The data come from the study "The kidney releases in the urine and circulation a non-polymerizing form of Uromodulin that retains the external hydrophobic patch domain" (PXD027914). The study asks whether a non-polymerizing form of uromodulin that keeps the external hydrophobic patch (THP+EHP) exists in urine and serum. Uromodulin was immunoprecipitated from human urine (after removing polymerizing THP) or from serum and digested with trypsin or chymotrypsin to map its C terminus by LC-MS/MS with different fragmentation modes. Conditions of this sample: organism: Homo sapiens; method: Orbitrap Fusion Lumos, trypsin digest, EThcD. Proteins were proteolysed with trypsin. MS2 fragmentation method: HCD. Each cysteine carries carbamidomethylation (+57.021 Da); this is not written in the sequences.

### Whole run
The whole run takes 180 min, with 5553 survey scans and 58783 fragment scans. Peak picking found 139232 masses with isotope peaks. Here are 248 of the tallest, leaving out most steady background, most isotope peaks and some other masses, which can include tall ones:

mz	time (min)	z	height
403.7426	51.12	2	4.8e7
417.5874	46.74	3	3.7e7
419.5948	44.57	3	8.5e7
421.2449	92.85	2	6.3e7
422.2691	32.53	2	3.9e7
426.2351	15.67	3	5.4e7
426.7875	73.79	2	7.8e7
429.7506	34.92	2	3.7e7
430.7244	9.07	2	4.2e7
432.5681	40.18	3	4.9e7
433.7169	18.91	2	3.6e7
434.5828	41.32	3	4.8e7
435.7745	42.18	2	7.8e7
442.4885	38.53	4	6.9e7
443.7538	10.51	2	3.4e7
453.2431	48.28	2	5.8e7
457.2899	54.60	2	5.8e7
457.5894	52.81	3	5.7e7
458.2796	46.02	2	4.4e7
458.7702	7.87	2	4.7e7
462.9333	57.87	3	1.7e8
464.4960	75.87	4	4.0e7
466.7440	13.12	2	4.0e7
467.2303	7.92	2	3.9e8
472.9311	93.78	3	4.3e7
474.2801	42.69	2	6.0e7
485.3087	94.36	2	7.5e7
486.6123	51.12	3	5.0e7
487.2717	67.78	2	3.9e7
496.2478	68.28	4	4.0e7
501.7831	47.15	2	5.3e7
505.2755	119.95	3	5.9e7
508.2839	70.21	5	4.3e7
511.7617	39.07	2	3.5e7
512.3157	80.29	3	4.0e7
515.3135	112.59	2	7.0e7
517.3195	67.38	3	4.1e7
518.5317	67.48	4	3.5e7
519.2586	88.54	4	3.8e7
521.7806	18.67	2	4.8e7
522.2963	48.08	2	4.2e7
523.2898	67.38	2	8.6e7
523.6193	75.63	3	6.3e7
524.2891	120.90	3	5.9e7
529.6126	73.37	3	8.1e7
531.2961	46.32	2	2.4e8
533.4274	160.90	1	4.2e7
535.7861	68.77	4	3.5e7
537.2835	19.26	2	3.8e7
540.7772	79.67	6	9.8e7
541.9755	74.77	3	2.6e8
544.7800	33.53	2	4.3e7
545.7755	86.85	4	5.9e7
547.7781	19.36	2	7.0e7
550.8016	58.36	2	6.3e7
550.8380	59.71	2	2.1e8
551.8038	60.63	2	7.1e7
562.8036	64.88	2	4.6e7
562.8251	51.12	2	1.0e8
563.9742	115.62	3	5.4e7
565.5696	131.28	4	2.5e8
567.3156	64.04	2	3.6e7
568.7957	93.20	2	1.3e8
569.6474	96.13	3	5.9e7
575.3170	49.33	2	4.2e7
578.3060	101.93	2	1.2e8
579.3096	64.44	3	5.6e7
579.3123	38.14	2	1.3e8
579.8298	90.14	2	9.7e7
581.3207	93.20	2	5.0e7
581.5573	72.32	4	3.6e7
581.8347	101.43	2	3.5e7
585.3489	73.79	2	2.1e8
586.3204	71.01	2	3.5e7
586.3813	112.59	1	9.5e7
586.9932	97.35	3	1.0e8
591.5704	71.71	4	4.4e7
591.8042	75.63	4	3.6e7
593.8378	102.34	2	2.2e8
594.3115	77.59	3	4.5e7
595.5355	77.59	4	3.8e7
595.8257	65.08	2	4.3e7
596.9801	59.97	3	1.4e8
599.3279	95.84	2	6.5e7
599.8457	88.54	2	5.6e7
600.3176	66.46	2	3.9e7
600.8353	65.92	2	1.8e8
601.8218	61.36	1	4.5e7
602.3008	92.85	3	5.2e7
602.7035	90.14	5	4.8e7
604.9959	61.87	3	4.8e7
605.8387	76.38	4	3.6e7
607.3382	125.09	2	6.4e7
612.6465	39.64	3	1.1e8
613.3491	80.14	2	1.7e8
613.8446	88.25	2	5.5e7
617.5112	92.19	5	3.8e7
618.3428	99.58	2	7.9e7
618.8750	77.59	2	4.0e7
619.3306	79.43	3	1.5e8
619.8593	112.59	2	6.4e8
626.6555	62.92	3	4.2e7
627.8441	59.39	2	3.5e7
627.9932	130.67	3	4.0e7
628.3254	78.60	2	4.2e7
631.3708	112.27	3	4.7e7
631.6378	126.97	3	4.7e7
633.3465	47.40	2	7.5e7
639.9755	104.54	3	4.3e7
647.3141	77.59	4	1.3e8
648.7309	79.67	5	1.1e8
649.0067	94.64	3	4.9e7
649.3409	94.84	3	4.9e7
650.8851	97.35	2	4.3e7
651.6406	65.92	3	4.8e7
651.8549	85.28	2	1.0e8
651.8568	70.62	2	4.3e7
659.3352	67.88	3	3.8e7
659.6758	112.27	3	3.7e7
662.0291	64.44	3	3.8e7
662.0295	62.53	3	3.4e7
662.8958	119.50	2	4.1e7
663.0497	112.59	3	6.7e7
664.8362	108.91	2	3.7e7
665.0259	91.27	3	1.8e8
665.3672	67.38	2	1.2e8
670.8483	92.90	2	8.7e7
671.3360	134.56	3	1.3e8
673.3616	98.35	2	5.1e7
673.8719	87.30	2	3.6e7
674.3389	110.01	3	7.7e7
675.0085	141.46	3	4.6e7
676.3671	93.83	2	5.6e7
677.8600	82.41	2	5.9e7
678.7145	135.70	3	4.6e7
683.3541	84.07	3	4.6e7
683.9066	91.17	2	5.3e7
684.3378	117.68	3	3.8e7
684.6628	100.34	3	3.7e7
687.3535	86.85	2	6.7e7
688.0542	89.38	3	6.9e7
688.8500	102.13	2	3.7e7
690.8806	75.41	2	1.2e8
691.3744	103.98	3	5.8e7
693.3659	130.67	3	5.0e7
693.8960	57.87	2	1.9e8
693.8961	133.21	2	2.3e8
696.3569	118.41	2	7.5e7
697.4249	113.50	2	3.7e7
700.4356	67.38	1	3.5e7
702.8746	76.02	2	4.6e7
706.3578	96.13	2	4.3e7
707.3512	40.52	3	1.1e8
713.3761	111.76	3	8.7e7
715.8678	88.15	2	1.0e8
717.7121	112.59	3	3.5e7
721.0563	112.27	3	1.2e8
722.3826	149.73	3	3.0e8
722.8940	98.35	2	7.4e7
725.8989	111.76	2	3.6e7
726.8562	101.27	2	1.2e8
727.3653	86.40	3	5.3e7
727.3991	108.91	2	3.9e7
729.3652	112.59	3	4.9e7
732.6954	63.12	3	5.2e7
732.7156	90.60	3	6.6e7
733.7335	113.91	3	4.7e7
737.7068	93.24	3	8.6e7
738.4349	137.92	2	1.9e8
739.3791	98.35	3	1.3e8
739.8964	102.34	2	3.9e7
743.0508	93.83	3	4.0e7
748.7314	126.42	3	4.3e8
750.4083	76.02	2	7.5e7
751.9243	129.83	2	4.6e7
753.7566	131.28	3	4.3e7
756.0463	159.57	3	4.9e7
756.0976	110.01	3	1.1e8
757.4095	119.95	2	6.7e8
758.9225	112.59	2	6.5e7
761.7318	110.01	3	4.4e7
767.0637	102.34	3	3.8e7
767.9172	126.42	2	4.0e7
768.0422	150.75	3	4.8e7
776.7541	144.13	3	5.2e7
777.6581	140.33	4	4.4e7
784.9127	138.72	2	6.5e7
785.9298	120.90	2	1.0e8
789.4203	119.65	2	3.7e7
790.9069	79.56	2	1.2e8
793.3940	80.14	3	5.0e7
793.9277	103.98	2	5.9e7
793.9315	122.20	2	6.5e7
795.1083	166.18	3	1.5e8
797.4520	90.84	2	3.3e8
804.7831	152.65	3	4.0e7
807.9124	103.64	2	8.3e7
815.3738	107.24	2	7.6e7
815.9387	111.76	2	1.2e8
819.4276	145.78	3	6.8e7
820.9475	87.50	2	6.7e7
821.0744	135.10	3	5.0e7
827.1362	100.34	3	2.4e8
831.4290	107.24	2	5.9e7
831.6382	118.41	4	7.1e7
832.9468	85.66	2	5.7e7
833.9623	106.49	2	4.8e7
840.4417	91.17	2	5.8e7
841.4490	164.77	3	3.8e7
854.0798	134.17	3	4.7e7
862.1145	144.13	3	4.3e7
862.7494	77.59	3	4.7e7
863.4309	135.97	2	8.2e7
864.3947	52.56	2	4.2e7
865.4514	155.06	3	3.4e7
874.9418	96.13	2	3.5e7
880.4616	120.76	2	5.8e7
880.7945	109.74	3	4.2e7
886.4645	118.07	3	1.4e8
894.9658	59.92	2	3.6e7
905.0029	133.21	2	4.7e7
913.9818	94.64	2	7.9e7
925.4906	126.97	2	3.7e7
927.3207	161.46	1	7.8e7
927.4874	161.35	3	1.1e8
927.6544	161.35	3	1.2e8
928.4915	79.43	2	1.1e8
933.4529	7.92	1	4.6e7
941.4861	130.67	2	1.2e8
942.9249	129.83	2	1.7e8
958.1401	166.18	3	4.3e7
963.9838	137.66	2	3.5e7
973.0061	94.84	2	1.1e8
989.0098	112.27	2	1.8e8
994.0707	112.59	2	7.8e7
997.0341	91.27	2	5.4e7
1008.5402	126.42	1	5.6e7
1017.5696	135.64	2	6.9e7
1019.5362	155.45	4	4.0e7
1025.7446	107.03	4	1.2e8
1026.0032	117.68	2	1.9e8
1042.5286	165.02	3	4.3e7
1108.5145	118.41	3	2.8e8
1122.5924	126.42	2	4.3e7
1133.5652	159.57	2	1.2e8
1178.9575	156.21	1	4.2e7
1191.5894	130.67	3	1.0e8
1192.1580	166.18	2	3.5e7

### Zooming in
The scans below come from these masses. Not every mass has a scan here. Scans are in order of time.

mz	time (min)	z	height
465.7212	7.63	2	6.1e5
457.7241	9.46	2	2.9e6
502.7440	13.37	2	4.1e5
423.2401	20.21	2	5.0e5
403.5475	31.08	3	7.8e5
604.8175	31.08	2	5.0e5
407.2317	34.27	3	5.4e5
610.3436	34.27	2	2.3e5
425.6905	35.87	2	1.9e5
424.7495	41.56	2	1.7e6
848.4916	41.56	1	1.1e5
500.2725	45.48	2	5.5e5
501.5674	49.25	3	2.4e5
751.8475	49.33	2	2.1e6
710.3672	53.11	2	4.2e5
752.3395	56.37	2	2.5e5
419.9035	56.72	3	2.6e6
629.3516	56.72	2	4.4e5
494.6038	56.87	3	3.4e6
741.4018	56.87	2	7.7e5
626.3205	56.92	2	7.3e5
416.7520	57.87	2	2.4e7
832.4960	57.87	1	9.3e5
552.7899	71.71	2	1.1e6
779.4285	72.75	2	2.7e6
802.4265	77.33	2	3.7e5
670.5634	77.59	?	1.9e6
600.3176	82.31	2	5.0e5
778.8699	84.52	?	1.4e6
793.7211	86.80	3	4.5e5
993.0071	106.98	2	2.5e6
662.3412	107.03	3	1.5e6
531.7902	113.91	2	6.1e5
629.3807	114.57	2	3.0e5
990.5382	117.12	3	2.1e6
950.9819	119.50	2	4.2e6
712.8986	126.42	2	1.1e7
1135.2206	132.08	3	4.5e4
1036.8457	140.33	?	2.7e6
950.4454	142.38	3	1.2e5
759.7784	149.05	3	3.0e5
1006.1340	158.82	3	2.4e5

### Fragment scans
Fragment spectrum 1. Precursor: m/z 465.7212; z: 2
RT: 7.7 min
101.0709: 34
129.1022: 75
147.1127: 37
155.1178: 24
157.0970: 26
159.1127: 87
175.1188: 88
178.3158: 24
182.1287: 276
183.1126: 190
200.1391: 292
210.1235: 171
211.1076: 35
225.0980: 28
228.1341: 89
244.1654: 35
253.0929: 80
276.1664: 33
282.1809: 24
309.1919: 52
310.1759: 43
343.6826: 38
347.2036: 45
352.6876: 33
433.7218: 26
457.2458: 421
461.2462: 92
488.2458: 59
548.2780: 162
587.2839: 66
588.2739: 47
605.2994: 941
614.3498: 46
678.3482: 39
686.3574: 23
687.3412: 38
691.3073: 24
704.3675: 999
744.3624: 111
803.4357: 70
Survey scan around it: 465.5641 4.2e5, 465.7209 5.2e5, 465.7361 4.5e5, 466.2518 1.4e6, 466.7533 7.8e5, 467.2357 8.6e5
Candidates: {"DHAELM(+15.99)AK": 0.50, "DQVMFYK": 0.10}
Fragment annotation (best match):
- y1-H2O+, 129.10
- y1+, 147.11
- y2-H2O+, 200.14
- a2+, 225.10
- b2+, 253.09
- p-CH4SO++, 433.72
- y4-NH3+, 461.25
- y6-CH4SO+, 614.35
- y6+, 678.35
Further peaks fit a co-eluting peptide: QVVGSNATR/2 at m/z 466.25, with y1+ 175.12, b2+ 228.13, y2+ 276.17, y3+ 347.20, y5+ 548.28, y6+ 605.30, y7+ 704.37, y8+ 803.44

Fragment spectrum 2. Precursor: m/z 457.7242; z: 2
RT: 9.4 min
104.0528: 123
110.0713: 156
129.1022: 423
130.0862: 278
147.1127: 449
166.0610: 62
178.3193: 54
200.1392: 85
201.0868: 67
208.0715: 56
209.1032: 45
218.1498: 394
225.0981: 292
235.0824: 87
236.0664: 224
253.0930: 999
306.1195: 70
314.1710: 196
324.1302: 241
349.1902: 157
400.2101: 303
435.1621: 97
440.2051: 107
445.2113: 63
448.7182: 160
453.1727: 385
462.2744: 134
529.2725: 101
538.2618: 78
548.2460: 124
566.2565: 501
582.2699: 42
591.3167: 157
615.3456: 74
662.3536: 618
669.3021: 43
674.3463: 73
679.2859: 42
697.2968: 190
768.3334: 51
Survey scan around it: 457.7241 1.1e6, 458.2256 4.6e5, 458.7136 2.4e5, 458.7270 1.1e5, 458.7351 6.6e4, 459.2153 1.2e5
Candidates: {"DHAELMAK": 0.99}
Fragment annotation:
- imm M, 104.05
- imm H, 110.07
- y1-H2O+, 129.10
- y1-NH3+, 130.09
- y1+, 147.11
- y2-H2O+, 200.14
- int. AE, 201.09
- int. HA, 209.10
- y2+, 218.15
- a2+, 225.10
- b2-H2O+, 235.08
- b2+, 253.09
- b3-H2O+, 306.12
- int. AEL, 314.17
- b3+, 324.13
- y3+, 349.19
- y7++, 400.21
- b4-H2O+, 435.16
- int. AELM, 445.21
- p-H2O++, 448.72
- b4+, 453.17
- y4+, 462.27
- a5+, 538.26
- b5-H2O+, 548.25
- b5+, 566.26
- y5+, 591.32
- y6+, 662.35
- a6+, 669.30
- b6-H2O+, 679.29
- b6+, 697.30
- b7+, 768.33

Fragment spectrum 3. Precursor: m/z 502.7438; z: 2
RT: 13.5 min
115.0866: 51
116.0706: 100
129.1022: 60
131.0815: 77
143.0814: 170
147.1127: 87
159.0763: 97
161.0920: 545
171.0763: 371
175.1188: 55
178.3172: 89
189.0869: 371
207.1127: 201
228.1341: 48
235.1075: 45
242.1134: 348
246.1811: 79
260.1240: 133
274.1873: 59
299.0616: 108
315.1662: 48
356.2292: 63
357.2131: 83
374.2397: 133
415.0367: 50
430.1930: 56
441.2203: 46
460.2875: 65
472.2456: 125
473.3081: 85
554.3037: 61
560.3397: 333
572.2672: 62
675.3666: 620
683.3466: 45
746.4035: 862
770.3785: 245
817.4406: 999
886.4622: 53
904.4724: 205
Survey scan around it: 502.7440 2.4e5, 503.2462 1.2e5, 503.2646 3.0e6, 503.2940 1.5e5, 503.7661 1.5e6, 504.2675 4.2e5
Candidates: {"SFSELHER": 0.90}
Fragment annotation:
- y1+, 175.12
- a2+, 207.11
- b2+, 235.11
- y3+, 441.22
- y4+, 554.30
- y5+, 683.35
- y6+, 770.38
Further peaks fit a co-eluting peptide: TSAADSVQVK/2 at m/z 503.26, with y1+ 147.11, b2+ 189.09, y2+ 246.18, b3+ 260.12, y3+ 374.24, y4+ 473.31, y5+ 560.34, y6+ 675.37, y7+ 746.40, y8+ 817.44, y9+ 904.47

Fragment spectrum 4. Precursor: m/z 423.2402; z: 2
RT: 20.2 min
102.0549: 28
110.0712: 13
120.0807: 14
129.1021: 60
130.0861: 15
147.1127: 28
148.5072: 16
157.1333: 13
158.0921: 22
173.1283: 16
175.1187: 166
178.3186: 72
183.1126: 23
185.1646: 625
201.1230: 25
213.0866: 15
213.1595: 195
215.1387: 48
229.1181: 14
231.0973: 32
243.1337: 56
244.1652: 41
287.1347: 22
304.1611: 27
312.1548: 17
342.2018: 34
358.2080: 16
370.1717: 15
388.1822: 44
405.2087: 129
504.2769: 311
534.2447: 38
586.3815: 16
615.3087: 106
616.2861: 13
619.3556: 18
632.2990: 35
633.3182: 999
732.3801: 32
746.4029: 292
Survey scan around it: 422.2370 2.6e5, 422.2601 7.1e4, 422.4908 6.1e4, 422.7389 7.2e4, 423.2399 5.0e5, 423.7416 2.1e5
Candidates: {"VLEVTER": 0.50, "VIEVTER": 0.50}
Fragment annotation (best match):
- imm E, 102.05
- y1-NH3+, 158.09
- int. VT-CO, 173.13
- y1+, 175.12
- int. VT-H2O, 183.11
- a2+, 185.16
- int. VT, 201.12
- int. TE-H2O, 213.09
- b2+, 213.16
- int. LE-CO, 215.14
- int. EV, 229.12
- int. TE, 231.10
- int. LE, 243.13
- y2-NH3+, 287.13
- y2+, 304.16
- b3+, 342.20
- y3-NH3+, 388.18
- y3+, 405.21
- y4+, 504.28
- y5-H2O+, 615.31
- y5+, 633.32
- y6+, 746.40

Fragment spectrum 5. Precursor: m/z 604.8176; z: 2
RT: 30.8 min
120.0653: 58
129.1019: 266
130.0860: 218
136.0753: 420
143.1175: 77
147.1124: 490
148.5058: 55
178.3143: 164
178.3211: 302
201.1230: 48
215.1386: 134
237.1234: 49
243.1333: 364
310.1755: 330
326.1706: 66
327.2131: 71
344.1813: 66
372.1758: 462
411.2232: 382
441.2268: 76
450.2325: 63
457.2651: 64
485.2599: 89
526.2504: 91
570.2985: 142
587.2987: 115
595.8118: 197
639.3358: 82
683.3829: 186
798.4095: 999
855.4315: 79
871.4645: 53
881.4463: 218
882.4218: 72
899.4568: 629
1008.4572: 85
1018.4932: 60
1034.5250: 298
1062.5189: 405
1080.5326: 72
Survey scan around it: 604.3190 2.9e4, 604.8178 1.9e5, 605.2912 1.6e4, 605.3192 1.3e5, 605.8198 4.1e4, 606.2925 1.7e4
Candidates: {"GLRNELDTYK": 0.99}
Fragment annotation:
- y1-H2O+, 129.10
- y1-NH3+, 130.09
- imm Y, 136.08
- a2+, 143.12
- y1+, 147.11
- int. EL-CO, 215.14
- int. EL, 243.13
- y2+, 310.18
- b3+, 327.21
- y3+, 411.22
- b8-H2O++, 441.23
- b8++, 450.23
- y4+, 526.25
- b5+, 570.30
- p-H2O++, 595.81
- y5+, 639.34
- b6+, 683.38
- b7+, 798.41
- a8+, 871.46
- b8-H2O+, 881.45
- y7+, 882.42
- b8+, 899.46
- a9+, 1034.53
- b9+, 1062.52

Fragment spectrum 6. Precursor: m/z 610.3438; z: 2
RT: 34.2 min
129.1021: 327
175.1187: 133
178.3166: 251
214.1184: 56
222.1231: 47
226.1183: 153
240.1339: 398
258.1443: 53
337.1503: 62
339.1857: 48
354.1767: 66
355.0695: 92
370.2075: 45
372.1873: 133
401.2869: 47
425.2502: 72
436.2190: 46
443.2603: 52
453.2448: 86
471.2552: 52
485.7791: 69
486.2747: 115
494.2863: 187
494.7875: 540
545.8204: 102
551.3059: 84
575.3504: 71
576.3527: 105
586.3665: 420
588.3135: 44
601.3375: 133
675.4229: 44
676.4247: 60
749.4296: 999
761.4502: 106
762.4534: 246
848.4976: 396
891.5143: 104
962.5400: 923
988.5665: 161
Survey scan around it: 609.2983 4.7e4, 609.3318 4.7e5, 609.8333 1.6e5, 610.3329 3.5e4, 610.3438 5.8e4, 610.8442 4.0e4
Candidates: {"EKNVYGQILR": 0.99}
Fragment annotation:
- y1+, 175.12
- int. NV, 214.12
- b2-H2O+, 240.13
- b2+, 258.14
- b3-H2O+, 354.18
- b3+, 372.19
- y3+, 401.29
- a4+, 443.26
- b4-H2O+, 453.24
- b4+, 471.26
- y9++, 545.82
- y5+, 586.37
- p-H2O++, 601.34
- y6+, 749.43
- y7+, 848.50
- y8+, 962.54

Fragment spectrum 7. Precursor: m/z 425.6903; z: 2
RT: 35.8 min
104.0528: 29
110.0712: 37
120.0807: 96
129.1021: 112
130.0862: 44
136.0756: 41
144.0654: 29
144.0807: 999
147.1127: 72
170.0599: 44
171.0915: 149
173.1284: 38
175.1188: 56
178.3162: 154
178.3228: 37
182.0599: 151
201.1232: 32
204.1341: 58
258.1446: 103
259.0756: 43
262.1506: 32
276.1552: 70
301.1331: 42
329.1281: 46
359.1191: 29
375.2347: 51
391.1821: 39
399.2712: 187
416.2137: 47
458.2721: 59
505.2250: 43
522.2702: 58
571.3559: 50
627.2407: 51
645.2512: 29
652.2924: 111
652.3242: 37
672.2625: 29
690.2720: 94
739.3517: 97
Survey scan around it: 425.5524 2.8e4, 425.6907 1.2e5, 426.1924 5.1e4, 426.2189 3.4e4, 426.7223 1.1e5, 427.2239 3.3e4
Candidates: no confident match

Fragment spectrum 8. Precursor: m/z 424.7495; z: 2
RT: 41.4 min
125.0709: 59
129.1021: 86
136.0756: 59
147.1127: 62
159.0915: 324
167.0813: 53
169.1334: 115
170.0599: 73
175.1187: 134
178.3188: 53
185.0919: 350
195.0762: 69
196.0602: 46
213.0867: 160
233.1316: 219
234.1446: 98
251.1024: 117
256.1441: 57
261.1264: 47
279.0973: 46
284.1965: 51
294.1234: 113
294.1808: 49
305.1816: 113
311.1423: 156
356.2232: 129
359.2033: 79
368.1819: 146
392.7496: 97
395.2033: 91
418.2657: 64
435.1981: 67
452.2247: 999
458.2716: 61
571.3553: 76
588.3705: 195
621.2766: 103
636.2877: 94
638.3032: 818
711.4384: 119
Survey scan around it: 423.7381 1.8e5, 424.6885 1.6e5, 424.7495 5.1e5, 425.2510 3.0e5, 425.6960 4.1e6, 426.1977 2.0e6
Candidates: {"M(+15.99)LGLLASK": 0.90}
Fragment annotation:
- y1-H2O+, 129.10
- y1+, 147.11
- a2+, 233.13
- y2+, 234.14
- b2+, 261.13
- y3+, 305.18
- p-CH4SO++, 392.75
- y4+, 418.27
- y6+, 588.37

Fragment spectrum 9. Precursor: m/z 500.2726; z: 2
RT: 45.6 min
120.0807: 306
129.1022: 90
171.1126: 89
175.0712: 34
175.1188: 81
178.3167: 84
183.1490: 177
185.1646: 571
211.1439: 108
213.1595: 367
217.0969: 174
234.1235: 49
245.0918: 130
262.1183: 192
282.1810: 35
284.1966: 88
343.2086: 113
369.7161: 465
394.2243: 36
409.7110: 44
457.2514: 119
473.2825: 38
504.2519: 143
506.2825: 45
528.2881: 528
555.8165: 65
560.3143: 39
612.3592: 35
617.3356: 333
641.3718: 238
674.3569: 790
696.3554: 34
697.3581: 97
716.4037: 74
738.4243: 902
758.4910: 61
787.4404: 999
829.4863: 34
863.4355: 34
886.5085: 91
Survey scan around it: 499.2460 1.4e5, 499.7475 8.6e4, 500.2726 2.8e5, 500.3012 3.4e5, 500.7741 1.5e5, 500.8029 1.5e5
Candidates: {"FNPLANPAR": 0.99}
Fragment annotation:
- imm F, 120.08
- y1+, 175.12
- a2+, 234.12
- b2-NH3+, 245.09
- b2+, 262.12
- int. PLA, 282.18
- y3+, 343.21
- y7++, 369.72
- y4+, 457.25
- y5+, 528.29
- y6+, 641.37
- y7+, 738.42

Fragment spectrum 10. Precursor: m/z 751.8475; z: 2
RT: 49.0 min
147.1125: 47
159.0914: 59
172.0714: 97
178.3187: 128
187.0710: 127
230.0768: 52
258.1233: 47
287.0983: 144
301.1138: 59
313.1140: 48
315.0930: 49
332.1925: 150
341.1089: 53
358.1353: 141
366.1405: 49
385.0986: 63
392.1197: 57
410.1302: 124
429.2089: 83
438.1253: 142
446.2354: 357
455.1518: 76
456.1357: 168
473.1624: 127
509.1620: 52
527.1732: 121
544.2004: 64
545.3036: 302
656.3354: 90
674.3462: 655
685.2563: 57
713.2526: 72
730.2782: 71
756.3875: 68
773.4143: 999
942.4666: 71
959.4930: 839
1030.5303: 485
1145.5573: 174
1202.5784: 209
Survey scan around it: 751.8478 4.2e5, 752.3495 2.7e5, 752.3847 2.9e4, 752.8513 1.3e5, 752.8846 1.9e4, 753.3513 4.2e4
Candidates: {"ADNGDAWVEVNGQK": 0.99}
Fragment annotation:
- y1+, 147.11
- imm W, 159.09
- int. NG, 172.07
- b2+, 187.07
- int. DN, 230.08
- int. AW, 258.12
- int. DNG, 287.10
- b3+, 301.11
- y3+, 332.19
- b4-NH3+, 341.11
- b4+, 358.14
- y4-NH3+, 429.21
- y4+, 446.24
- b5-H2O+, 455.15
- b5-NH3+, 456.14
- b5+, 473.16
- b6-NH3+, 527.17
- b6+, 544.20
- y5+, 545.30
- y6-H2O+, 656.34
- y6+, 674.35
- b7-NH3+, 713.25
- b7+, 730.28
- y7-NH3+, 756.39
- y7+, 773.41
- y8-NH3+, 942.47
- y8+, 959.49
- y9+, 1030.53
- y10+, 1145.56
- y11+, 1202.58

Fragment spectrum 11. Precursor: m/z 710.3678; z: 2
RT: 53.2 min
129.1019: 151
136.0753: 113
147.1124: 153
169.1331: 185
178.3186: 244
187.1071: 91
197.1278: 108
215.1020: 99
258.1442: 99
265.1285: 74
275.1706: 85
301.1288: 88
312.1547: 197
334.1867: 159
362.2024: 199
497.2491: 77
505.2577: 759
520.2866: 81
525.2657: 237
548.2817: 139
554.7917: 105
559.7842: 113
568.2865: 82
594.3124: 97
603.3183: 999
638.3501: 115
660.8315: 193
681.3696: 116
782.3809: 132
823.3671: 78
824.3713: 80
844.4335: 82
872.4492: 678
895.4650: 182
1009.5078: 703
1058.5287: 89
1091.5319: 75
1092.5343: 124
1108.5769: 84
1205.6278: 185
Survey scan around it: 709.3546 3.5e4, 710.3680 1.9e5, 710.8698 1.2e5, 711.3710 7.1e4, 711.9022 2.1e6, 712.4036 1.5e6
Candidates: {"VDPVHYAIYSQK": 0.99}
Fragment annotation:
- y1-H2O+, 129.10
- imm Y, 136.08
- y1+, 147.11
- int. PV-CO, 169.13
- a2+, 187.11
- int. PV, 197.13
- b2+, 215.10
- y2-NH3+, 258.14
- y2+, 275.17
- int. HY, 301.13
- b3+, 312.15
- int. PVH, 334.19
- y3+, 362.20
- int. PVHY, 497.25
- y8++, 505.26
- a5+, 520.29
- y4+, 525.27
- b5+, 548.28
- y9++, 554.79
- int. PVHYA, 568.29
- y10-H2O++, 594.31
- y10++, 603.32
- y5+, 638.35
- y11++, 660.83
- int. PVHYAI, 681.37
- b7+, 782.38
- y7+, 872.45
- b8+, 895.47
- y8+, 1009.51
- b9+, 1058.53
- y9+, 1108.58
- y10+, 1205.63

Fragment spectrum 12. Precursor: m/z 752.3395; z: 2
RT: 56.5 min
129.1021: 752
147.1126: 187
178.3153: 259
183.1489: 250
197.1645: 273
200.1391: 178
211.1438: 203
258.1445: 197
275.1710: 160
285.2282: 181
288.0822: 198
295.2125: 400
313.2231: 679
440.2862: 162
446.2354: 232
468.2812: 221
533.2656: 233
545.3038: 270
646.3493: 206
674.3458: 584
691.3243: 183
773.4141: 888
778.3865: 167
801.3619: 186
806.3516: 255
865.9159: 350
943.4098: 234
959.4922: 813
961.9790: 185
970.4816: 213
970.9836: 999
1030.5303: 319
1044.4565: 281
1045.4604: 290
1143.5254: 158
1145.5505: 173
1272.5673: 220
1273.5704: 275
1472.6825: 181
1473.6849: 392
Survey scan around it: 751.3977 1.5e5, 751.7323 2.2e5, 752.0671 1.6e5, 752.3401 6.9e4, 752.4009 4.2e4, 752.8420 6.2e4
Against scan 10, this peptide measures about 0.98 Da heavier. The peaks in common include scan 10's y1+, y4+, y5+, y6+, y7+, y8+, y9+ and y10+.
Candidates: {"ADN(+0.98)GDAWVEVNGQK": 0.90}
Fragment annotation:
- y1-H2O+, 129.10
- y1+, 147.11
- y2-NH3+, 258.14
- y2+, 275.17
- int. DN(+0.98)G, 288.08
- y4+, 446.24
- y5+, 545.30
- y6+, 674.35
- y7+, 773.41
- y8+, 959.49
- y9+, 1030.53
- y10+, 1145.55

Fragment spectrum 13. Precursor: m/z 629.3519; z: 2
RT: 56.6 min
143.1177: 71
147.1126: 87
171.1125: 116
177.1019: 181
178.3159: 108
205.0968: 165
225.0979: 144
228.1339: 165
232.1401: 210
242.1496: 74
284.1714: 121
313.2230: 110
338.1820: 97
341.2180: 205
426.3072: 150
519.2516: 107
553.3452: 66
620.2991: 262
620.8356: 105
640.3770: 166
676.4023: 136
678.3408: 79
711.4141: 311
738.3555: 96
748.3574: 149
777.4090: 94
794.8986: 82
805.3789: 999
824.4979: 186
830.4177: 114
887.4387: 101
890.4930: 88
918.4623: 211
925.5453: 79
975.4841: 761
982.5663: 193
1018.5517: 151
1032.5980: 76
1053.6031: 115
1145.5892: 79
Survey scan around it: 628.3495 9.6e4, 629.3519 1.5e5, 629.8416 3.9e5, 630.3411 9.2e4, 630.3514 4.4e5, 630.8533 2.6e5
Candidates: {"GFAGTLASGIVHK": 0.99}
Fragment annotation:
- y1+, 147.11
- a2+, 177.10
- b2+, 205.10
- y2+, 284.17
- y5+, 553.35
- p-NH3++, 620.84
- y6+, 640.38
- y7+, 711.41
- y8+, 824.50
- y9+, 925.55
- y10+, 982.57
- y11+, 1053.60
Further peaks fit a co-eluting peptide: LGIGLGQTTADGR/2 at m/z 629.84, with b2+ 171.11, y2+ 232.14, b4+ 341.22, y5+ 519.25, y6+ 620.30, y7+ 748.36, y8+ 805.38, y9+ 918.46, y10+ 975.48, y12+ 1145.59

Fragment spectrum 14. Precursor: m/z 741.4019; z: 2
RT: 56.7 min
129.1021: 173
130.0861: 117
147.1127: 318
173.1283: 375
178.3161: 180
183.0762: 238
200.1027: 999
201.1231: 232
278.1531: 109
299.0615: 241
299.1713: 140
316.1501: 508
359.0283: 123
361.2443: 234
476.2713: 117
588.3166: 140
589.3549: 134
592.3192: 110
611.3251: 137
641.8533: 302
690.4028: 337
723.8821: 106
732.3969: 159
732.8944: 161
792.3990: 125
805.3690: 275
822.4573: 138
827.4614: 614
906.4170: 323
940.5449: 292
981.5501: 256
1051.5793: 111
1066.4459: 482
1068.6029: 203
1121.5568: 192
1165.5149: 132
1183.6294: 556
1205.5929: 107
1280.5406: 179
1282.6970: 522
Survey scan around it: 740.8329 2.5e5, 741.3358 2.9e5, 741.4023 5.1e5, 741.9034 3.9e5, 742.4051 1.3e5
Candidates: {"AQVDQLHTLDTLK": 0.99}
Fragment annotation:
- y1-H2O+, 129.10
- y1-NH3+, 130.09
- y1+, 147.11
- b2-NH3+, 183.08
- b2+, 200.10
- b3+, 299.17
- y3+, 361.24
- y4+, 476.27
- y5+, 589.35
- y10++, 592.32
- y11++, 641.85
- y6+, 690.40
- p-H2O++, 732.40
- p-NH3++, 732.89
- b7+, 792.40
- y7+, 827.46
- y8+, 940.54
- y9-NH3+, 1051.58
- y9+, 1068.60
- b10+, 1121.56
- y10+, 1183.63
- y11+, 1282.70

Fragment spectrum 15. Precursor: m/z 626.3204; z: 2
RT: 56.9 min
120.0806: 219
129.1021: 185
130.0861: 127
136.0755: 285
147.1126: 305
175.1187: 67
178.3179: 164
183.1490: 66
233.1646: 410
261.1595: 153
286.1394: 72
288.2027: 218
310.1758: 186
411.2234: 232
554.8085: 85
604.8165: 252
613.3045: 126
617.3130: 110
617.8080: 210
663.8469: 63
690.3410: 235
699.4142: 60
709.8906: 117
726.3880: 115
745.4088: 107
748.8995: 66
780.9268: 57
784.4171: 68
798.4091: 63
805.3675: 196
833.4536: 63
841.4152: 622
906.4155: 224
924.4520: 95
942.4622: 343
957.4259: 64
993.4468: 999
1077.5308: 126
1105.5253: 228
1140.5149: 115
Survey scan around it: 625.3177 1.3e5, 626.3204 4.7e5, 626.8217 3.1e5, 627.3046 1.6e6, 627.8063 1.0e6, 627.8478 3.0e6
Relative to scan 5, the neutral mass is about 43.01 Da heavier. Recurring here: that scan's y1+, y2+ and y3+. Moved by the same mass: scan 5's b5+ to 613.30, b6+ to 726.39, b7+ to 841.42, b8+ to 942.46, b9+ to 1105.53.
Candidates: {"(+43.01)-GLRNELDTYK": 0.60}
Fragment annotation:
- y1-H2O+, 129.10
- y1-NH3+, 130.09
- imm Y, 136.08
- y1+, 147.11
- y2+, 310.18
- y3+, 411.22
- b5+, 613.30
- p-H2O++, 617.31
- p-NH3++, 617.81
- b6+, 726.39
- b7+, 841.42
- b8-H2O+, 924.45
- b8+, 942.46
- a9+, 1077.53
- b9+, 1105.53

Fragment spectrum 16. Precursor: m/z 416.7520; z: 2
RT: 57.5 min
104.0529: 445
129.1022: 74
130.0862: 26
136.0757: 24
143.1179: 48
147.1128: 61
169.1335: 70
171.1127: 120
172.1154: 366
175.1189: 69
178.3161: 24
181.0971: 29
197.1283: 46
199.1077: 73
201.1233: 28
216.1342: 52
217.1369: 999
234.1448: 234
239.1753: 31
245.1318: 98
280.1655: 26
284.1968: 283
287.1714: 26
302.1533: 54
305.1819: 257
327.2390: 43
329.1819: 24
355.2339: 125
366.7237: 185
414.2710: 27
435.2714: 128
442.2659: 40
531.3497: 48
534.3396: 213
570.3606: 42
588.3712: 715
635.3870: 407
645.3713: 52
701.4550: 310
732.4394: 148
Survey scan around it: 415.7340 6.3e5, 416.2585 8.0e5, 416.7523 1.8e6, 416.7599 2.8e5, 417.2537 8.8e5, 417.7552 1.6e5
Relative to scan 8, this peptide measures about 16.00 Da lighter. Shared peaks include that scan's y1+, y2+, y3+ and y6+. Shifted by that mass: scan 8's b2+ to 245.13.
Candidates: {"MLGLLASK": 0.99}
Fragment annotation:
- imm M, 104.05
- y1-H2O+, 129.10
- y1-NH3+, 130.09
- int. LG-CO, 143.12
- y1+, 147.11
- int. LG, 171.11
- y4-NH3++, 201.12
- y2-H2O+, 216.13
- a2+, 217.14
- y2+, 234.14
- b2+, 245.13
- int. LGL, 284.20
- y3-H2O+, 287.17
- b3+, 302.15
- y3+, 305.18
- int. GLLA, 355.23
- y5+, 531.35
- y6-H2O+, 570.36
- y6+, 588.37
- y7+, 701.46
Further peaks fit a co-eluting peptide: VPTVFLR/2 at m/z 416.26, with y1+ 175.12, b2+ 197.13, y3+ 435.27, y4+ 534.34, y5+ 635.39, y6+ 732.44

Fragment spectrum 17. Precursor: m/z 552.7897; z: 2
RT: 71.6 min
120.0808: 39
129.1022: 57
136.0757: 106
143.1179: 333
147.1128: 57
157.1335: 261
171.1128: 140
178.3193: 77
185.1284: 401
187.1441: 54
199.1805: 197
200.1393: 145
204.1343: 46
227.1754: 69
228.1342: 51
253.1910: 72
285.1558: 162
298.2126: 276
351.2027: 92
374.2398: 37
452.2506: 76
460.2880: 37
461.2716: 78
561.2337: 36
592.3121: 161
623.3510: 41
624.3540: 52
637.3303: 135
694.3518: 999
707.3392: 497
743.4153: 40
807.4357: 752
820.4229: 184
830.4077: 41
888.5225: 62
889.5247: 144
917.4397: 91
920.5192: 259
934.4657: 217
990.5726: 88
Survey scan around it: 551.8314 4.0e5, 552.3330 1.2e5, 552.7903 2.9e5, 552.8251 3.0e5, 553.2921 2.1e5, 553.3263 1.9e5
Candidates: {"GLNIDMSNLK": 0.99}
Fragment annotation:
- y1-H2O+, 129.10
- a2+, 143.12
- y1+, 147.11
- b2+, 171.11
- b3+, 285.16
- y3+, 374.24
- y4+, 461.27
- y5+, 592.31
- y6+, 707.34
- y7+, 820.42
- y8-NH3+, 917.44
- y8+, 934.47
Further peaks fit a co-eluting peptide: ALILGGQTFGK/2 at m/z 552.83, with b2+ 185.13, y2+ 204.13, b3+ 298.21, y3+ 351.20, y4+ 452.25, y6+ 637.33, y7+ 694.35, y8+ 807.44, y9+ 920.52

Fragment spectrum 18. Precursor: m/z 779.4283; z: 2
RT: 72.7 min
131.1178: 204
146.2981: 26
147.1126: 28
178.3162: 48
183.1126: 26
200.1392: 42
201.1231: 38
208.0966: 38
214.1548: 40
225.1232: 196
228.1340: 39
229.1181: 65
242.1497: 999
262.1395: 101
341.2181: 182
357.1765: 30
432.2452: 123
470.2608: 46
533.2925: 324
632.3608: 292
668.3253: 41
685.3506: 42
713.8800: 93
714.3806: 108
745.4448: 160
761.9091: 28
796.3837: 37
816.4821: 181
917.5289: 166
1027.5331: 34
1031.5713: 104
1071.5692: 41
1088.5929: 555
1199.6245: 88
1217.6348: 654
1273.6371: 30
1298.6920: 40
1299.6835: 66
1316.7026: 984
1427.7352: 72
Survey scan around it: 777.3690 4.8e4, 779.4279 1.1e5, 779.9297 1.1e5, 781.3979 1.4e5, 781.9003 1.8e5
Candidates: {"IQVEGNTAIVTGIDK": 0.99}
Fragment annotation:
- y1+, 147.11
- int. VT-H2O, 183.11
- int. QV-CO, 200.14
- int. VT, 201.12
- a2+, 214.15
- b2-NH3+, 225.12
- int. QV, 228.13
- int. VE, 229.12
- b2+, 242.15
- y2+, 262.14
- b3+, 341.22
- int. QVE, 357.18
- y4+, 432.25
- b4+, 470.26
- y5+, 533.29
- y6+, 632.36
- y14-H2O++, 713.88
- y14-H2O++ M+1, 714.38
- y7+, 745.44
- b8-NH3+, 796.38
- y8+, 816.48
- y9+, 917.53
- y10+, 1031.57
- y11-NH3+, 1071.57
- y11+, 1088.59
- y12-H2O+, 1199.62
- y12+, 1217.63
- y13-H2O+, 1298.69
- y13-NH3+, 1299.68
- y13+, 1316.70
- y14-NH3+, 1427.74

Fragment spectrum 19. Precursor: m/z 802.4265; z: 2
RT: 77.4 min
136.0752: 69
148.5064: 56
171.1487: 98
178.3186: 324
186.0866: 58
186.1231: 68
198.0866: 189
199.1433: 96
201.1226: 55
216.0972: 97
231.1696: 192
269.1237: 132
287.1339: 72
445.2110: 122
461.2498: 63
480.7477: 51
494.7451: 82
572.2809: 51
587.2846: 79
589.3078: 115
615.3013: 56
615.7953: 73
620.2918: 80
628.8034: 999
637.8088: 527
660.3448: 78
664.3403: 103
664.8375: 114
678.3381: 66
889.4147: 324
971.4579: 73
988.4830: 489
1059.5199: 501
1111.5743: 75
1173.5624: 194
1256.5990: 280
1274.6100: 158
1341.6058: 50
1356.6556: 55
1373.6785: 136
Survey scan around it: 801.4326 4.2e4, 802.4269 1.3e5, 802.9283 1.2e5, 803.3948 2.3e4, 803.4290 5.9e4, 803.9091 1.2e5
Candidates: {"KFNAQANDVANTVVL": 0.99}
Fragment annotation:
- int. VV-CO, 171.15
- int. NA, 186.09
- int. NT-H2O, 198.09
- int. VV, 199.14
- int. TV, 201.12
- int. NT, 216.10
- y2+, 231.17
- int. ANT-H2O, 269.12
- int. ANT, 287.13
- b8++, 445.21
- b4+, 461.25
- b9++, 494.75
- b5-NH3+, 572.28
- b11++, 587.28
- b5+, 589.31
- b12-H2O++, 628.80
- b12++, 637.81
- b6+, 660.34
- b13-H2O++, 678.34
- b8+, 889.41
- b9-NH3+, 971.46
- b9+, 988.48
- b10+, 1059.52
- b11+, 1173.56
- b12-H2O+, 1256.60
- b12+, 1274.61
- b13-NH3+, 1356.66
- b13+, 1373.68

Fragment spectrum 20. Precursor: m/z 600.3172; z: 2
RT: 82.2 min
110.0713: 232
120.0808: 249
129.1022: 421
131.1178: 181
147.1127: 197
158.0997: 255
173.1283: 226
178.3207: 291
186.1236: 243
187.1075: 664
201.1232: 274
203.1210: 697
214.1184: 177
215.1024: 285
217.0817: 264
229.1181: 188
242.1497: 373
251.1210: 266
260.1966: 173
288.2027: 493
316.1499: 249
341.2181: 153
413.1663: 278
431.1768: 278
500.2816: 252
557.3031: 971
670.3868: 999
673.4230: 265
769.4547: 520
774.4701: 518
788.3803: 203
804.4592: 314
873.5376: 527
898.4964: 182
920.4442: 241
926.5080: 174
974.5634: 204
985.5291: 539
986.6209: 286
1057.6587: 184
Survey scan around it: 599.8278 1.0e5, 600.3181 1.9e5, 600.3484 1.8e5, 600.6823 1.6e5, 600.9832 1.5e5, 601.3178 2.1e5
Candidates: {"DVSEVLGPDLR": 0.99}
Fragment annotation:
- a2+, 187.11
- int. EV-CO, 201.12
- b2+, 215.10
- int. SE, 217.08
- int. EV, 229.12
- y2+, 288.20
- int. VSE, 316.15
- b4-H2O+, 413.17
- b4+, 431.18
- y4+, 500.28
- y5+, 557.30
- y6+, 670.39
- y7+, 769.45
- y8+, 898.50
- y9+, 985.53
Further peaks fit a co-eluting peptide: IQVEGNTAIVTGIDKLK/3 at m/z 600.35, with y1+ 147.11, b2+ 242.15, y2+ 260.20, b3+ 341.22, y6+ 673.42, y7+ 774.47, y8+ 873.54, y9+ 986.62, y10+ 1057.66

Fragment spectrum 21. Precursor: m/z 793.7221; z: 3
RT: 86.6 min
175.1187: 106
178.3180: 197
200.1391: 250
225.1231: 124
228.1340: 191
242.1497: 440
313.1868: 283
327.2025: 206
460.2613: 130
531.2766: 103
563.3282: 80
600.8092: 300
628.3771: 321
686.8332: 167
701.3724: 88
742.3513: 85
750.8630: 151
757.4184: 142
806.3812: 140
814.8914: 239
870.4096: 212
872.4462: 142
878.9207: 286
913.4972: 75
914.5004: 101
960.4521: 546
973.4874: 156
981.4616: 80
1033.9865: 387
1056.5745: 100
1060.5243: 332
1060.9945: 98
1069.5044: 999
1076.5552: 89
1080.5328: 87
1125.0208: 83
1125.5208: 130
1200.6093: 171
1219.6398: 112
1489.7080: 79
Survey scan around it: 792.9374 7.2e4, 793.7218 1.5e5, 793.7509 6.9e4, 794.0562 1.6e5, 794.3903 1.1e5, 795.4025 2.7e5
Candidates: {"LQAFYQQQGDAPLWSADERR": 0.90}
Fragment annotation:
- y1+, 175.12
- b2-NH3+, 225.12
- b2+, 242.15
- b3+, 313.19
- y10++, 600.81
- y12++, 686.83
- y13-NH3++, 742.35
- y13++, 750.86
- y14-NH3++, 806.38
- y14++, 814.89
- y15-NH3++, 870.41
- y15++, 878.92
- y16++, 960.45
- y17++, 1033.99
- y18-NH3++, 1060.99
- y18++, 1069.50
- y19-NH3++, 1125.02
- y19-NH3++ M+1, 1125.52
- y10+, 1200.61

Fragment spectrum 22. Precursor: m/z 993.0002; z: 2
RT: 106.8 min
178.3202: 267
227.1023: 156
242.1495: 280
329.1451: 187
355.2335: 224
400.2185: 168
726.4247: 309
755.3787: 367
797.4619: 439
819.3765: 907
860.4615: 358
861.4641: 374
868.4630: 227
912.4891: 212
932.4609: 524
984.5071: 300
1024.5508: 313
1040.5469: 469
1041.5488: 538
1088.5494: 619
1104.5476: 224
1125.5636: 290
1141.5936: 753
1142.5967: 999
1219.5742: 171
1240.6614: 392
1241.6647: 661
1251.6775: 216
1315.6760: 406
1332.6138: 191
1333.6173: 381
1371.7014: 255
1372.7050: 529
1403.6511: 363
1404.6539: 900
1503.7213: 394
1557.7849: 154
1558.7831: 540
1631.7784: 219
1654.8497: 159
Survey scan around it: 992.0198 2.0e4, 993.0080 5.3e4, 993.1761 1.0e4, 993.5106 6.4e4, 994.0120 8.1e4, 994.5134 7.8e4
Candidates: {"VGDGVWMVTGADAPVGAQVR": 0.90}
Fragment annotation:
- b4+, 329.15
- y7+, 726.42
- y8+, 797.46
- y9+, 912.49
- y11+, 1040.55
- y11+ M+1, 1041.55
- y12+, 1141.59
- y12+ M+1, 1142.60
- y13+, 1240.66
- y14+, 1371.70
- y15+, 1557.78
Further peaks fit a co-eluting peptide: QLLQVANDNEPEQLFAR/2 at m/z 993.01, with b2+ 242.15, b3+ 355.23, y7+ 860.46, y11+ 1332.61, y12+ 1403.65

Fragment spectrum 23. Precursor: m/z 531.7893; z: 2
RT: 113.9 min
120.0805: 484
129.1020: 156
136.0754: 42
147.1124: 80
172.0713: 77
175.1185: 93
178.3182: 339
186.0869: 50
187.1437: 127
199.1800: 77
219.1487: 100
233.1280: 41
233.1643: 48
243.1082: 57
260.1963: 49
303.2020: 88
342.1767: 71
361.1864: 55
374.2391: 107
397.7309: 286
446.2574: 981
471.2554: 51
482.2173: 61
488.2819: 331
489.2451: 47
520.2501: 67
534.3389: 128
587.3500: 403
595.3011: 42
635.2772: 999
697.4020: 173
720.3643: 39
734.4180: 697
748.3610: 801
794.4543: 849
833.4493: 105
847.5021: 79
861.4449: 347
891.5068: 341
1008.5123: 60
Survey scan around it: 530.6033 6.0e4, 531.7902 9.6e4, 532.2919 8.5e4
Candidates: not identified
Some peaks fit a peptide that may have been co-isolated: DRTFDLLFVNAGVK/3 at m/z 532.29, with y1+ 147.11, y3+ 303.20, y4+ 374.24, y5+ 488.28, b4+ 520.25, y6+ 587.35, b5+ 635.28, y7+ 734.42, b6+ 748.36, y8+ 847.50, b7+ 861.44, b8+ 1008.51

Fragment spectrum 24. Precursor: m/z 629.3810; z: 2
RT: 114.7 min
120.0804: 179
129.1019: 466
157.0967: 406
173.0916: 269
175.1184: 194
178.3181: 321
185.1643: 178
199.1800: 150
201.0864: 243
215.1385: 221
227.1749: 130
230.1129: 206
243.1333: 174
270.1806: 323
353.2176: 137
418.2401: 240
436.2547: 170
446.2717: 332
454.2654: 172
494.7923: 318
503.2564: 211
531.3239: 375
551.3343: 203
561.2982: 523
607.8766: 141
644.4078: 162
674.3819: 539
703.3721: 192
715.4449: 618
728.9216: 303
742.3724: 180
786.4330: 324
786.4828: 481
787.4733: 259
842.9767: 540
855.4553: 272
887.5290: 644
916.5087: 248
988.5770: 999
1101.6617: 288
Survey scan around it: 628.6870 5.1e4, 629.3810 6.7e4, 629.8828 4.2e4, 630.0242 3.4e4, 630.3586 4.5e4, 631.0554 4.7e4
Candidates: {"(+43.01)-IITTAGEILRK": 0.85}
Fragment annotation:
- a1+, 129.10
- b1+, 157.10
- int. TA, 173.09
- int. IL-CO, 199.18
- int. IT, 215.14
- int. IL, 227.17
- int. TAG, 230.11
- int. EI, 243.13
- b2+, 270.18
- b3-H2O+, 353.22
- b4-H2O+, 454.27
- y9++, 494.79
- y10++, 551.33
- y6+, 715.44
- y7+, 786.48
- y8+, 887.53
- y9+, 988.58
- y10+, 1101.66

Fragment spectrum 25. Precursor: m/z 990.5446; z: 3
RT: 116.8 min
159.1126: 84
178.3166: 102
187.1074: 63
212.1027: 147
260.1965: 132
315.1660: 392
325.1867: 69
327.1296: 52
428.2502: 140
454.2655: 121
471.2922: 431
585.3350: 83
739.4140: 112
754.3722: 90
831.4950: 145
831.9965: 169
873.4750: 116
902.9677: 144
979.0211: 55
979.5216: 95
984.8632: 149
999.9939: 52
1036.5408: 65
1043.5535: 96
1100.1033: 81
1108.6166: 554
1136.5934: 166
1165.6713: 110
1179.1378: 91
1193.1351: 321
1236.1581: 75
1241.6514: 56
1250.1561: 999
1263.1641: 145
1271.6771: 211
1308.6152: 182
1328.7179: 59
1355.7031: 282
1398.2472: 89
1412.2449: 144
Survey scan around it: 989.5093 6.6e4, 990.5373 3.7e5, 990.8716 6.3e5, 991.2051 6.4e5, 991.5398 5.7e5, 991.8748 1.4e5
Candidates: no confident match

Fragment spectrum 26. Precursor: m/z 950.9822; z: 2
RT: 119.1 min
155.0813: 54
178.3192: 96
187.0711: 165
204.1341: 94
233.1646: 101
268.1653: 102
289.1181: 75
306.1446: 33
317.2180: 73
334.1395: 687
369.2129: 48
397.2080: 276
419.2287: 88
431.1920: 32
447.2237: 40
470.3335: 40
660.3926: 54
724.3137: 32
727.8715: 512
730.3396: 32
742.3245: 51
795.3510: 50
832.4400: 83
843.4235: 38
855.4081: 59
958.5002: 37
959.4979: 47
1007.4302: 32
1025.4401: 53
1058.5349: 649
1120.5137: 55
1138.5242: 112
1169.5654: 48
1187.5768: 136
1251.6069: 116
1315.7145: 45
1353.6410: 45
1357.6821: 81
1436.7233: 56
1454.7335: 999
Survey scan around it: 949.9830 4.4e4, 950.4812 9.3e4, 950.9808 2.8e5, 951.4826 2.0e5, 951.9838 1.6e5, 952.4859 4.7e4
Candidates: {"GEFIPGLEPEGDETIIGK": 0.99}
Fragment annotation:
- int. PG, 155.08
- b2+, 187.07
- y2+, 204.13
- int. IPG, 268.17
- a3+, 306.14
- y3+, 317.22
- b3+, 334.14
- int. PGLE, 397.21
- a4+, 419.23
- b4+, 447.22
- y6+, 660.39
- y14++, 727.87
- y8+, 832.44
- b8+, 843.42
- y10+, 1058.53
- y11-H2O+, 1169.57
- y11+, 1187.58
- y13+, 1357.68
- y14-H2O+, 1436.72
- y14+, 1454.73

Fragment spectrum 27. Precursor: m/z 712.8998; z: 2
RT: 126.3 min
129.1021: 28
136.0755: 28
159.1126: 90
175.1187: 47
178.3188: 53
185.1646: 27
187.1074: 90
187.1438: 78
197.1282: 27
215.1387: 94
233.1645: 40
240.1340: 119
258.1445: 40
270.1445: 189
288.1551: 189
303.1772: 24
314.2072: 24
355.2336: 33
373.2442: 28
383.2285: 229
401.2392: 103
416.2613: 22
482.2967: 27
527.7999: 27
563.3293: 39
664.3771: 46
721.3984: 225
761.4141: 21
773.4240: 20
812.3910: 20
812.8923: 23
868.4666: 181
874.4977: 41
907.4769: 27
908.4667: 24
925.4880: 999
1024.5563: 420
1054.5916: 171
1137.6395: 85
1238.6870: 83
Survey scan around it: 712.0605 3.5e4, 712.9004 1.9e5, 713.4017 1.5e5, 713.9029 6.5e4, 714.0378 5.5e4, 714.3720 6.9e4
Candidates: {"SVTLVGFGTFLQR": 0.75, "SVTLVGFGTFIQR": 0.20}
Fragment annotation (best match):
- a2+, 159.11
- y1+, 175.12
- b2+, 187.11
- int. TL-CO, 187.14
- int. TL-H2O, 197.13
- int. TL, 215.14
- b3-H2O+, 270.14
- b3+, 288.16
- y2+, 303.18
- int. VTL, 314.21
- a4+, 373.24
- b4-H2O+, 383.23
- b4+, 401.24
- y3+, 416.26
- b5-H2O+, 482.30
- y4+, 563.33
- y5+, 664.38
- y6+, 721.40
- b8+, 761.41
- y7+, 868.47
- y8-H2O+, 907.48
- y8-NH3+, 908.47
- y8+, 925.49
- y9+, 1024.56
- y10+, 1137.64
- y11+, 1238.69

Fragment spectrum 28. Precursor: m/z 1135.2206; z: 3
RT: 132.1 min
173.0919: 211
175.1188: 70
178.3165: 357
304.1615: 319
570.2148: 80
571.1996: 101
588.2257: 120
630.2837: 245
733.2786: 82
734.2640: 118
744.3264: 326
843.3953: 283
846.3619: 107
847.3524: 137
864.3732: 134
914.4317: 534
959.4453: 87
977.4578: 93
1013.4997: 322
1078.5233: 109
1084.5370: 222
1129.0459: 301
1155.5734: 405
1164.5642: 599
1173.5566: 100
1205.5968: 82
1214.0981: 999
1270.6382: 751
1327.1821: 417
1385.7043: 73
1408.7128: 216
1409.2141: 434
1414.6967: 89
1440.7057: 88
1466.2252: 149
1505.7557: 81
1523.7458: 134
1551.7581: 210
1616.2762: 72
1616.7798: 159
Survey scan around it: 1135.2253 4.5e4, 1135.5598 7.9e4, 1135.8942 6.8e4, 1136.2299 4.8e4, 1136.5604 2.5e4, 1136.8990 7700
Candidates: {"TAEGNDYLIVATTRPETMLGDAAVAVNPNDER": 0.99}
Fragment annotation:
- b2+, 173.09
- y1+, 175.12
- y2+, 304.16
- b6-H2O+, 570.21
- b6-NH3+, 571.20
- b6+, 588.23
- y5+, 630.28
- b7-H2O+, 733.28
- b7-NH3+, 734.26
- y6+, 744.33
- y7+, 843.40
- b8-H2O+, 846.36
- b8-NH3+, 847.35
- b8+, 864.37
- y8+, 914.43
- b9-H2O+, 959.45
- b9+, 977.46
- y9+, 1013.50
- y20++, 1078.52
- y10+, 1084.54
- y21++, 1129.05
- y11+, 1155.57
- y22++, 1164.56
- y23++, 1214.10
- y24++, 1270.64
- y25++, 1327.18
- y26++, 1408.71
- y26++ M+1, 1409.21
- y14+, 1440.71
- y27++, 1466.23
- b14+, 1505.76
- y29++, 1551.76
- y30++, 1616.28
- y30++ M+1, 1616.78

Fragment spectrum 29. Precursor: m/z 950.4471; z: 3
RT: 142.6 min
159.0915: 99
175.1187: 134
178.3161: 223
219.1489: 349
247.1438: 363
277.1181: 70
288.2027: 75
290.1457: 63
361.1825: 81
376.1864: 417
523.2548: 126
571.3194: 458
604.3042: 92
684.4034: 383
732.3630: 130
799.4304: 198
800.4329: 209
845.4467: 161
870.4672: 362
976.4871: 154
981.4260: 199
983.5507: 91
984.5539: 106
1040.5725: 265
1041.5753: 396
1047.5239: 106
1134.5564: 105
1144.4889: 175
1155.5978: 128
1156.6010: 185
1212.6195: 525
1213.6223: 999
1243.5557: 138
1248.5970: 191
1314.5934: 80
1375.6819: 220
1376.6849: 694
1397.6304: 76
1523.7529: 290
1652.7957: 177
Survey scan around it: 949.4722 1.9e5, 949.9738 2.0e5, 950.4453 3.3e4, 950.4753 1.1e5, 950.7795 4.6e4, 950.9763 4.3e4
Candidates: {"DHSINDGLEYVATWNSAMLQSNDLR": 0.45, "DHTVNDGLEYVATWNSAMLQSNDLR": 0.45}
Fragment annotation (best match):
- imm W, 159.09
- y1+, 175.12
- y2+, 288.20
- y5+, 604.30
- y6+, 732.36
- y7+, 845.45
- y8+, 976.49
- b9+, 981.43
- y9+, 1047.52
- y10+, 1134.56
- b10+, 1144.49
- b11+, 1243.56
- y11+, 1248.60
- b12+, 1314.59
- b13-H2O+, 1397.63
Further peaks fit a co-eluting peptide: FVEFYGDGLADLPLADR/2 at m/z 949.47, with b2+ 247.14, y2+ 290.15, y3+ 361.18, b3+ 376.19, b4+ 523.25, y5+ 571.32, y6+ 684.40, y7+ 799.43, y8+ 870.47, y9+ 983.55, y10+ 1040.57, y11+ 1155.60, y12+ 1212.62, y13+ 1375.68

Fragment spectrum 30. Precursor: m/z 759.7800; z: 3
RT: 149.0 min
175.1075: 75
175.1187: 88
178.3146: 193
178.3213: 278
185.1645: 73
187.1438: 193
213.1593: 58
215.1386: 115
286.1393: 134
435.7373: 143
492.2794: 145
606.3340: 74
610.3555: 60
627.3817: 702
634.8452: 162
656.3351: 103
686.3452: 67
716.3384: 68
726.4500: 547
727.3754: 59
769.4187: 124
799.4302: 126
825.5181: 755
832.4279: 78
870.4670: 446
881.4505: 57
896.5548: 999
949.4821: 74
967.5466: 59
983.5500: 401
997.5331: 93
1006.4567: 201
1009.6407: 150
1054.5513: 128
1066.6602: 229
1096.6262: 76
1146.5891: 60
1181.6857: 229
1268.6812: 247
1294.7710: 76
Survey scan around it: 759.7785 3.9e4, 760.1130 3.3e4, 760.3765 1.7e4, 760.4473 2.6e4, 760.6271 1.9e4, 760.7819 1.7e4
Candidates: {"TIGDKGNIAILDGIAVVPILER": 0.99}
Fragment annotation:
- y1+, 175.12
- a2+, 187.14
- b2+, 215.14
- int. IGD, 286.14
- b9++, 435.74
- b10++, 492.28
- b12++, 606.33
- y5-NH3+, 610.36
- y5+, 627.38
- b13++, 634.85
- b7+, 686.35
- y6+, 726.45
- b8+, 799.43
- y7+, 825.52
- b9+, 870.47
- y8+, 896.55
- b10+, 983.55
- y9+, 1009.64
- y10+, 1066.66
- b11+, 1096.63
- y11+, 1181.69
- b13+, 1268.68
- y12+, 1294.77

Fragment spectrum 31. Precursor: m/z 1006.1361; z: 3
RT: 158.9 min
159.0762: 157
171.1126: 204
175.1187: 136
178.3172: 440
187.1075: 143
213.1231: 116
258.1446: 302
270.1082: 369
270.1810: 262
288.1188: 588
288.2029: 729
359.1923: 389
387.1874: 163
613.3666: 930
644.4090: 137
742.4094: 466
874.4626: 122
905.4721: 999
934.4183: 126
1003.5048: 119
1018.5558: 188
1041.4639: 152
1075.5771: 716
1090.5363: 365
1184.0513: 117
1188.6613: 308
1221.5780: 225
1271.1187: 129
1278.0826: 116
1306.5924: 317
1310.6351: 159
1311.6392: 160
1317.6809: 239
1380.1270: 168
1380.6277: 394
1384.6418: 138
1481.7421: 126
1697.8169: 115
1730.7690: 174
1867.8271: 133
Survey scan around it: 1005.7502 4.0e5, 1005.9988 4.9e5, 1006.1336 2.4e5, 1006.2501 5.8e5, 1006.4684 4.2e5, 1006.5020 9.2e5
Candidates: {"SAVFGGMSDVVVHSMQYMSEDDLTAIAR": 0.99}
Fragment annotation:
- b2+, 159.08
- y1+, 175.12
- b3+, 258.14
- y6+, 644.41
- y7-NH3+, 742.41
- y8+, 874.46
- y16++, 934.42
- y9+, 1003.50
- y10+, 1090.54
- y21++, 1184.05
- y11+, 1221.58
- y23++, 1278.08
- y24++, 1306.59
- y25++, 1380.13
- y25++ M+1, 1380.63
- y12+, 1384.64
- y15+, 1730.77
- y16+, 1867.83
Further peaks fit a co-eluting peptide: ATDVPTYVEHGAADLGVAGKDVLMEYGGQGLYEPLDLR/4 at m/z 1005.75, with b3+ 288.12, y2+ 288.20, b4+ 387.19, y5+ 613.37, y7+ 905.47, y8+ 1018.56, y9+ 1075.58, y12+ 1317.68

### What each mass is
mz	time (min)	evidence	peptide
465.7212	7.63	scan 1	DHAELM(+15.99)AK (only a guess)
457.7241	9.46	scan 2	DHAELMAK
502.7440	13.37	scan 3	SFSELHER
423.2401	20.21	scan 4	VLEVTER (I or L uncertain)
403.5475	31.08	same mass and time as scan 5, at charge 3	GLRNELDTYK
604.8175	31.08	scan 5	GLRNELDTYK
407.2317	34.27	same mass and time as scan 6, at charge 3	EKNVYGQILR
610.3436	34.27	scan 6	EKNVYGQILR
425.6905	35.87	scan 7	unassigned
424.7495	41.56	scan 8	M(+15.99)LGLLASK
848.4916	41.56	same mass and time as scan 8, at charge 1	M(+15.99)LGLLASK
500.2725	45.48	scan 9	FNPLANPAR
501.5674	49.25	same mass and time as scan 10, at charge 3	ADNGDAWVEVNGQK
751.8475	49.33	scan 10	ADNGDAWVEVNGQK
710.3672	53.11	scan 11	VDPVHYAIYSQK
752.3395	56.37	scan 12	ADN(+0.98)GDAWVEVNGQK
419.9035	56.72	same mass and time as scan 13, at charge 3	GFAGTLASGIVHK
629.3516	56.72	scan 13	GFAGTLASGIVHK
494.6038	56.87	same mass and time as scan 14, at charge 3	AQVDQLHTLDTLK
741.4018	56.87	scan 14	AQVDQLHTLDTLK
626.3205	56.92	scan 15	(+43.01)-GLRNELDTYK (uncertain)
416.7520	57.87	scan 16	MLGLLASK
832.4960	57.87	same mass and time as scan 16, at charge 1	MLGLLASK
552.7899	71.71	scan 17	GLNIDMSNLK
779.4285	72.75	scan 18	IQVEGNTAIVTGIDK
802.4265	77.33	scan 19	KFNAQANDVANTVVL
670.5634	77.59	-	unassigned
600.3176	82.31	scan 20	DVSEVLGPDLR
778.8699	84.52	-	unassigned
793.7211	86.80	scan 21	LQAFYQQQGDAPLWSADERR
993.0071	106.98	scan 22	VGDGVWMVTGADAPVGAQVR
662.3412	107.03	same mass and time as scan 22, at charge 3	VGDGVWMVTGADAPVGAQVR
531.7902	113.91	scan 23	unassigned
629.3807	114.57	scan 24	(+43.01)-IITTAGEILRK
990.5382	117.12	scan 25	unassigned
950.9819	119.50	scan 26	GEFIPGLEPEGDETIIGK
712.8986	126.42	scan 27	SVTLVGFGTFLQR (I or L uncertain)
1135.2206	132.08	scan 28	TAEGNDYLIVATTRPETMLGDAAVAVNPNDER
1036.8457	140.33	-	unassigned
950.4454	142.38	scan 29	DHSINDGLEYVATWNSAMLQSNDLR (only a guess)
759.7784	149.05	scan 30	TIGDKGNIAILDGIAVVPILER
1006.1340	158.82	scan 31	SAVFGGMSDVVVHSMQYMSEDDLTAIAR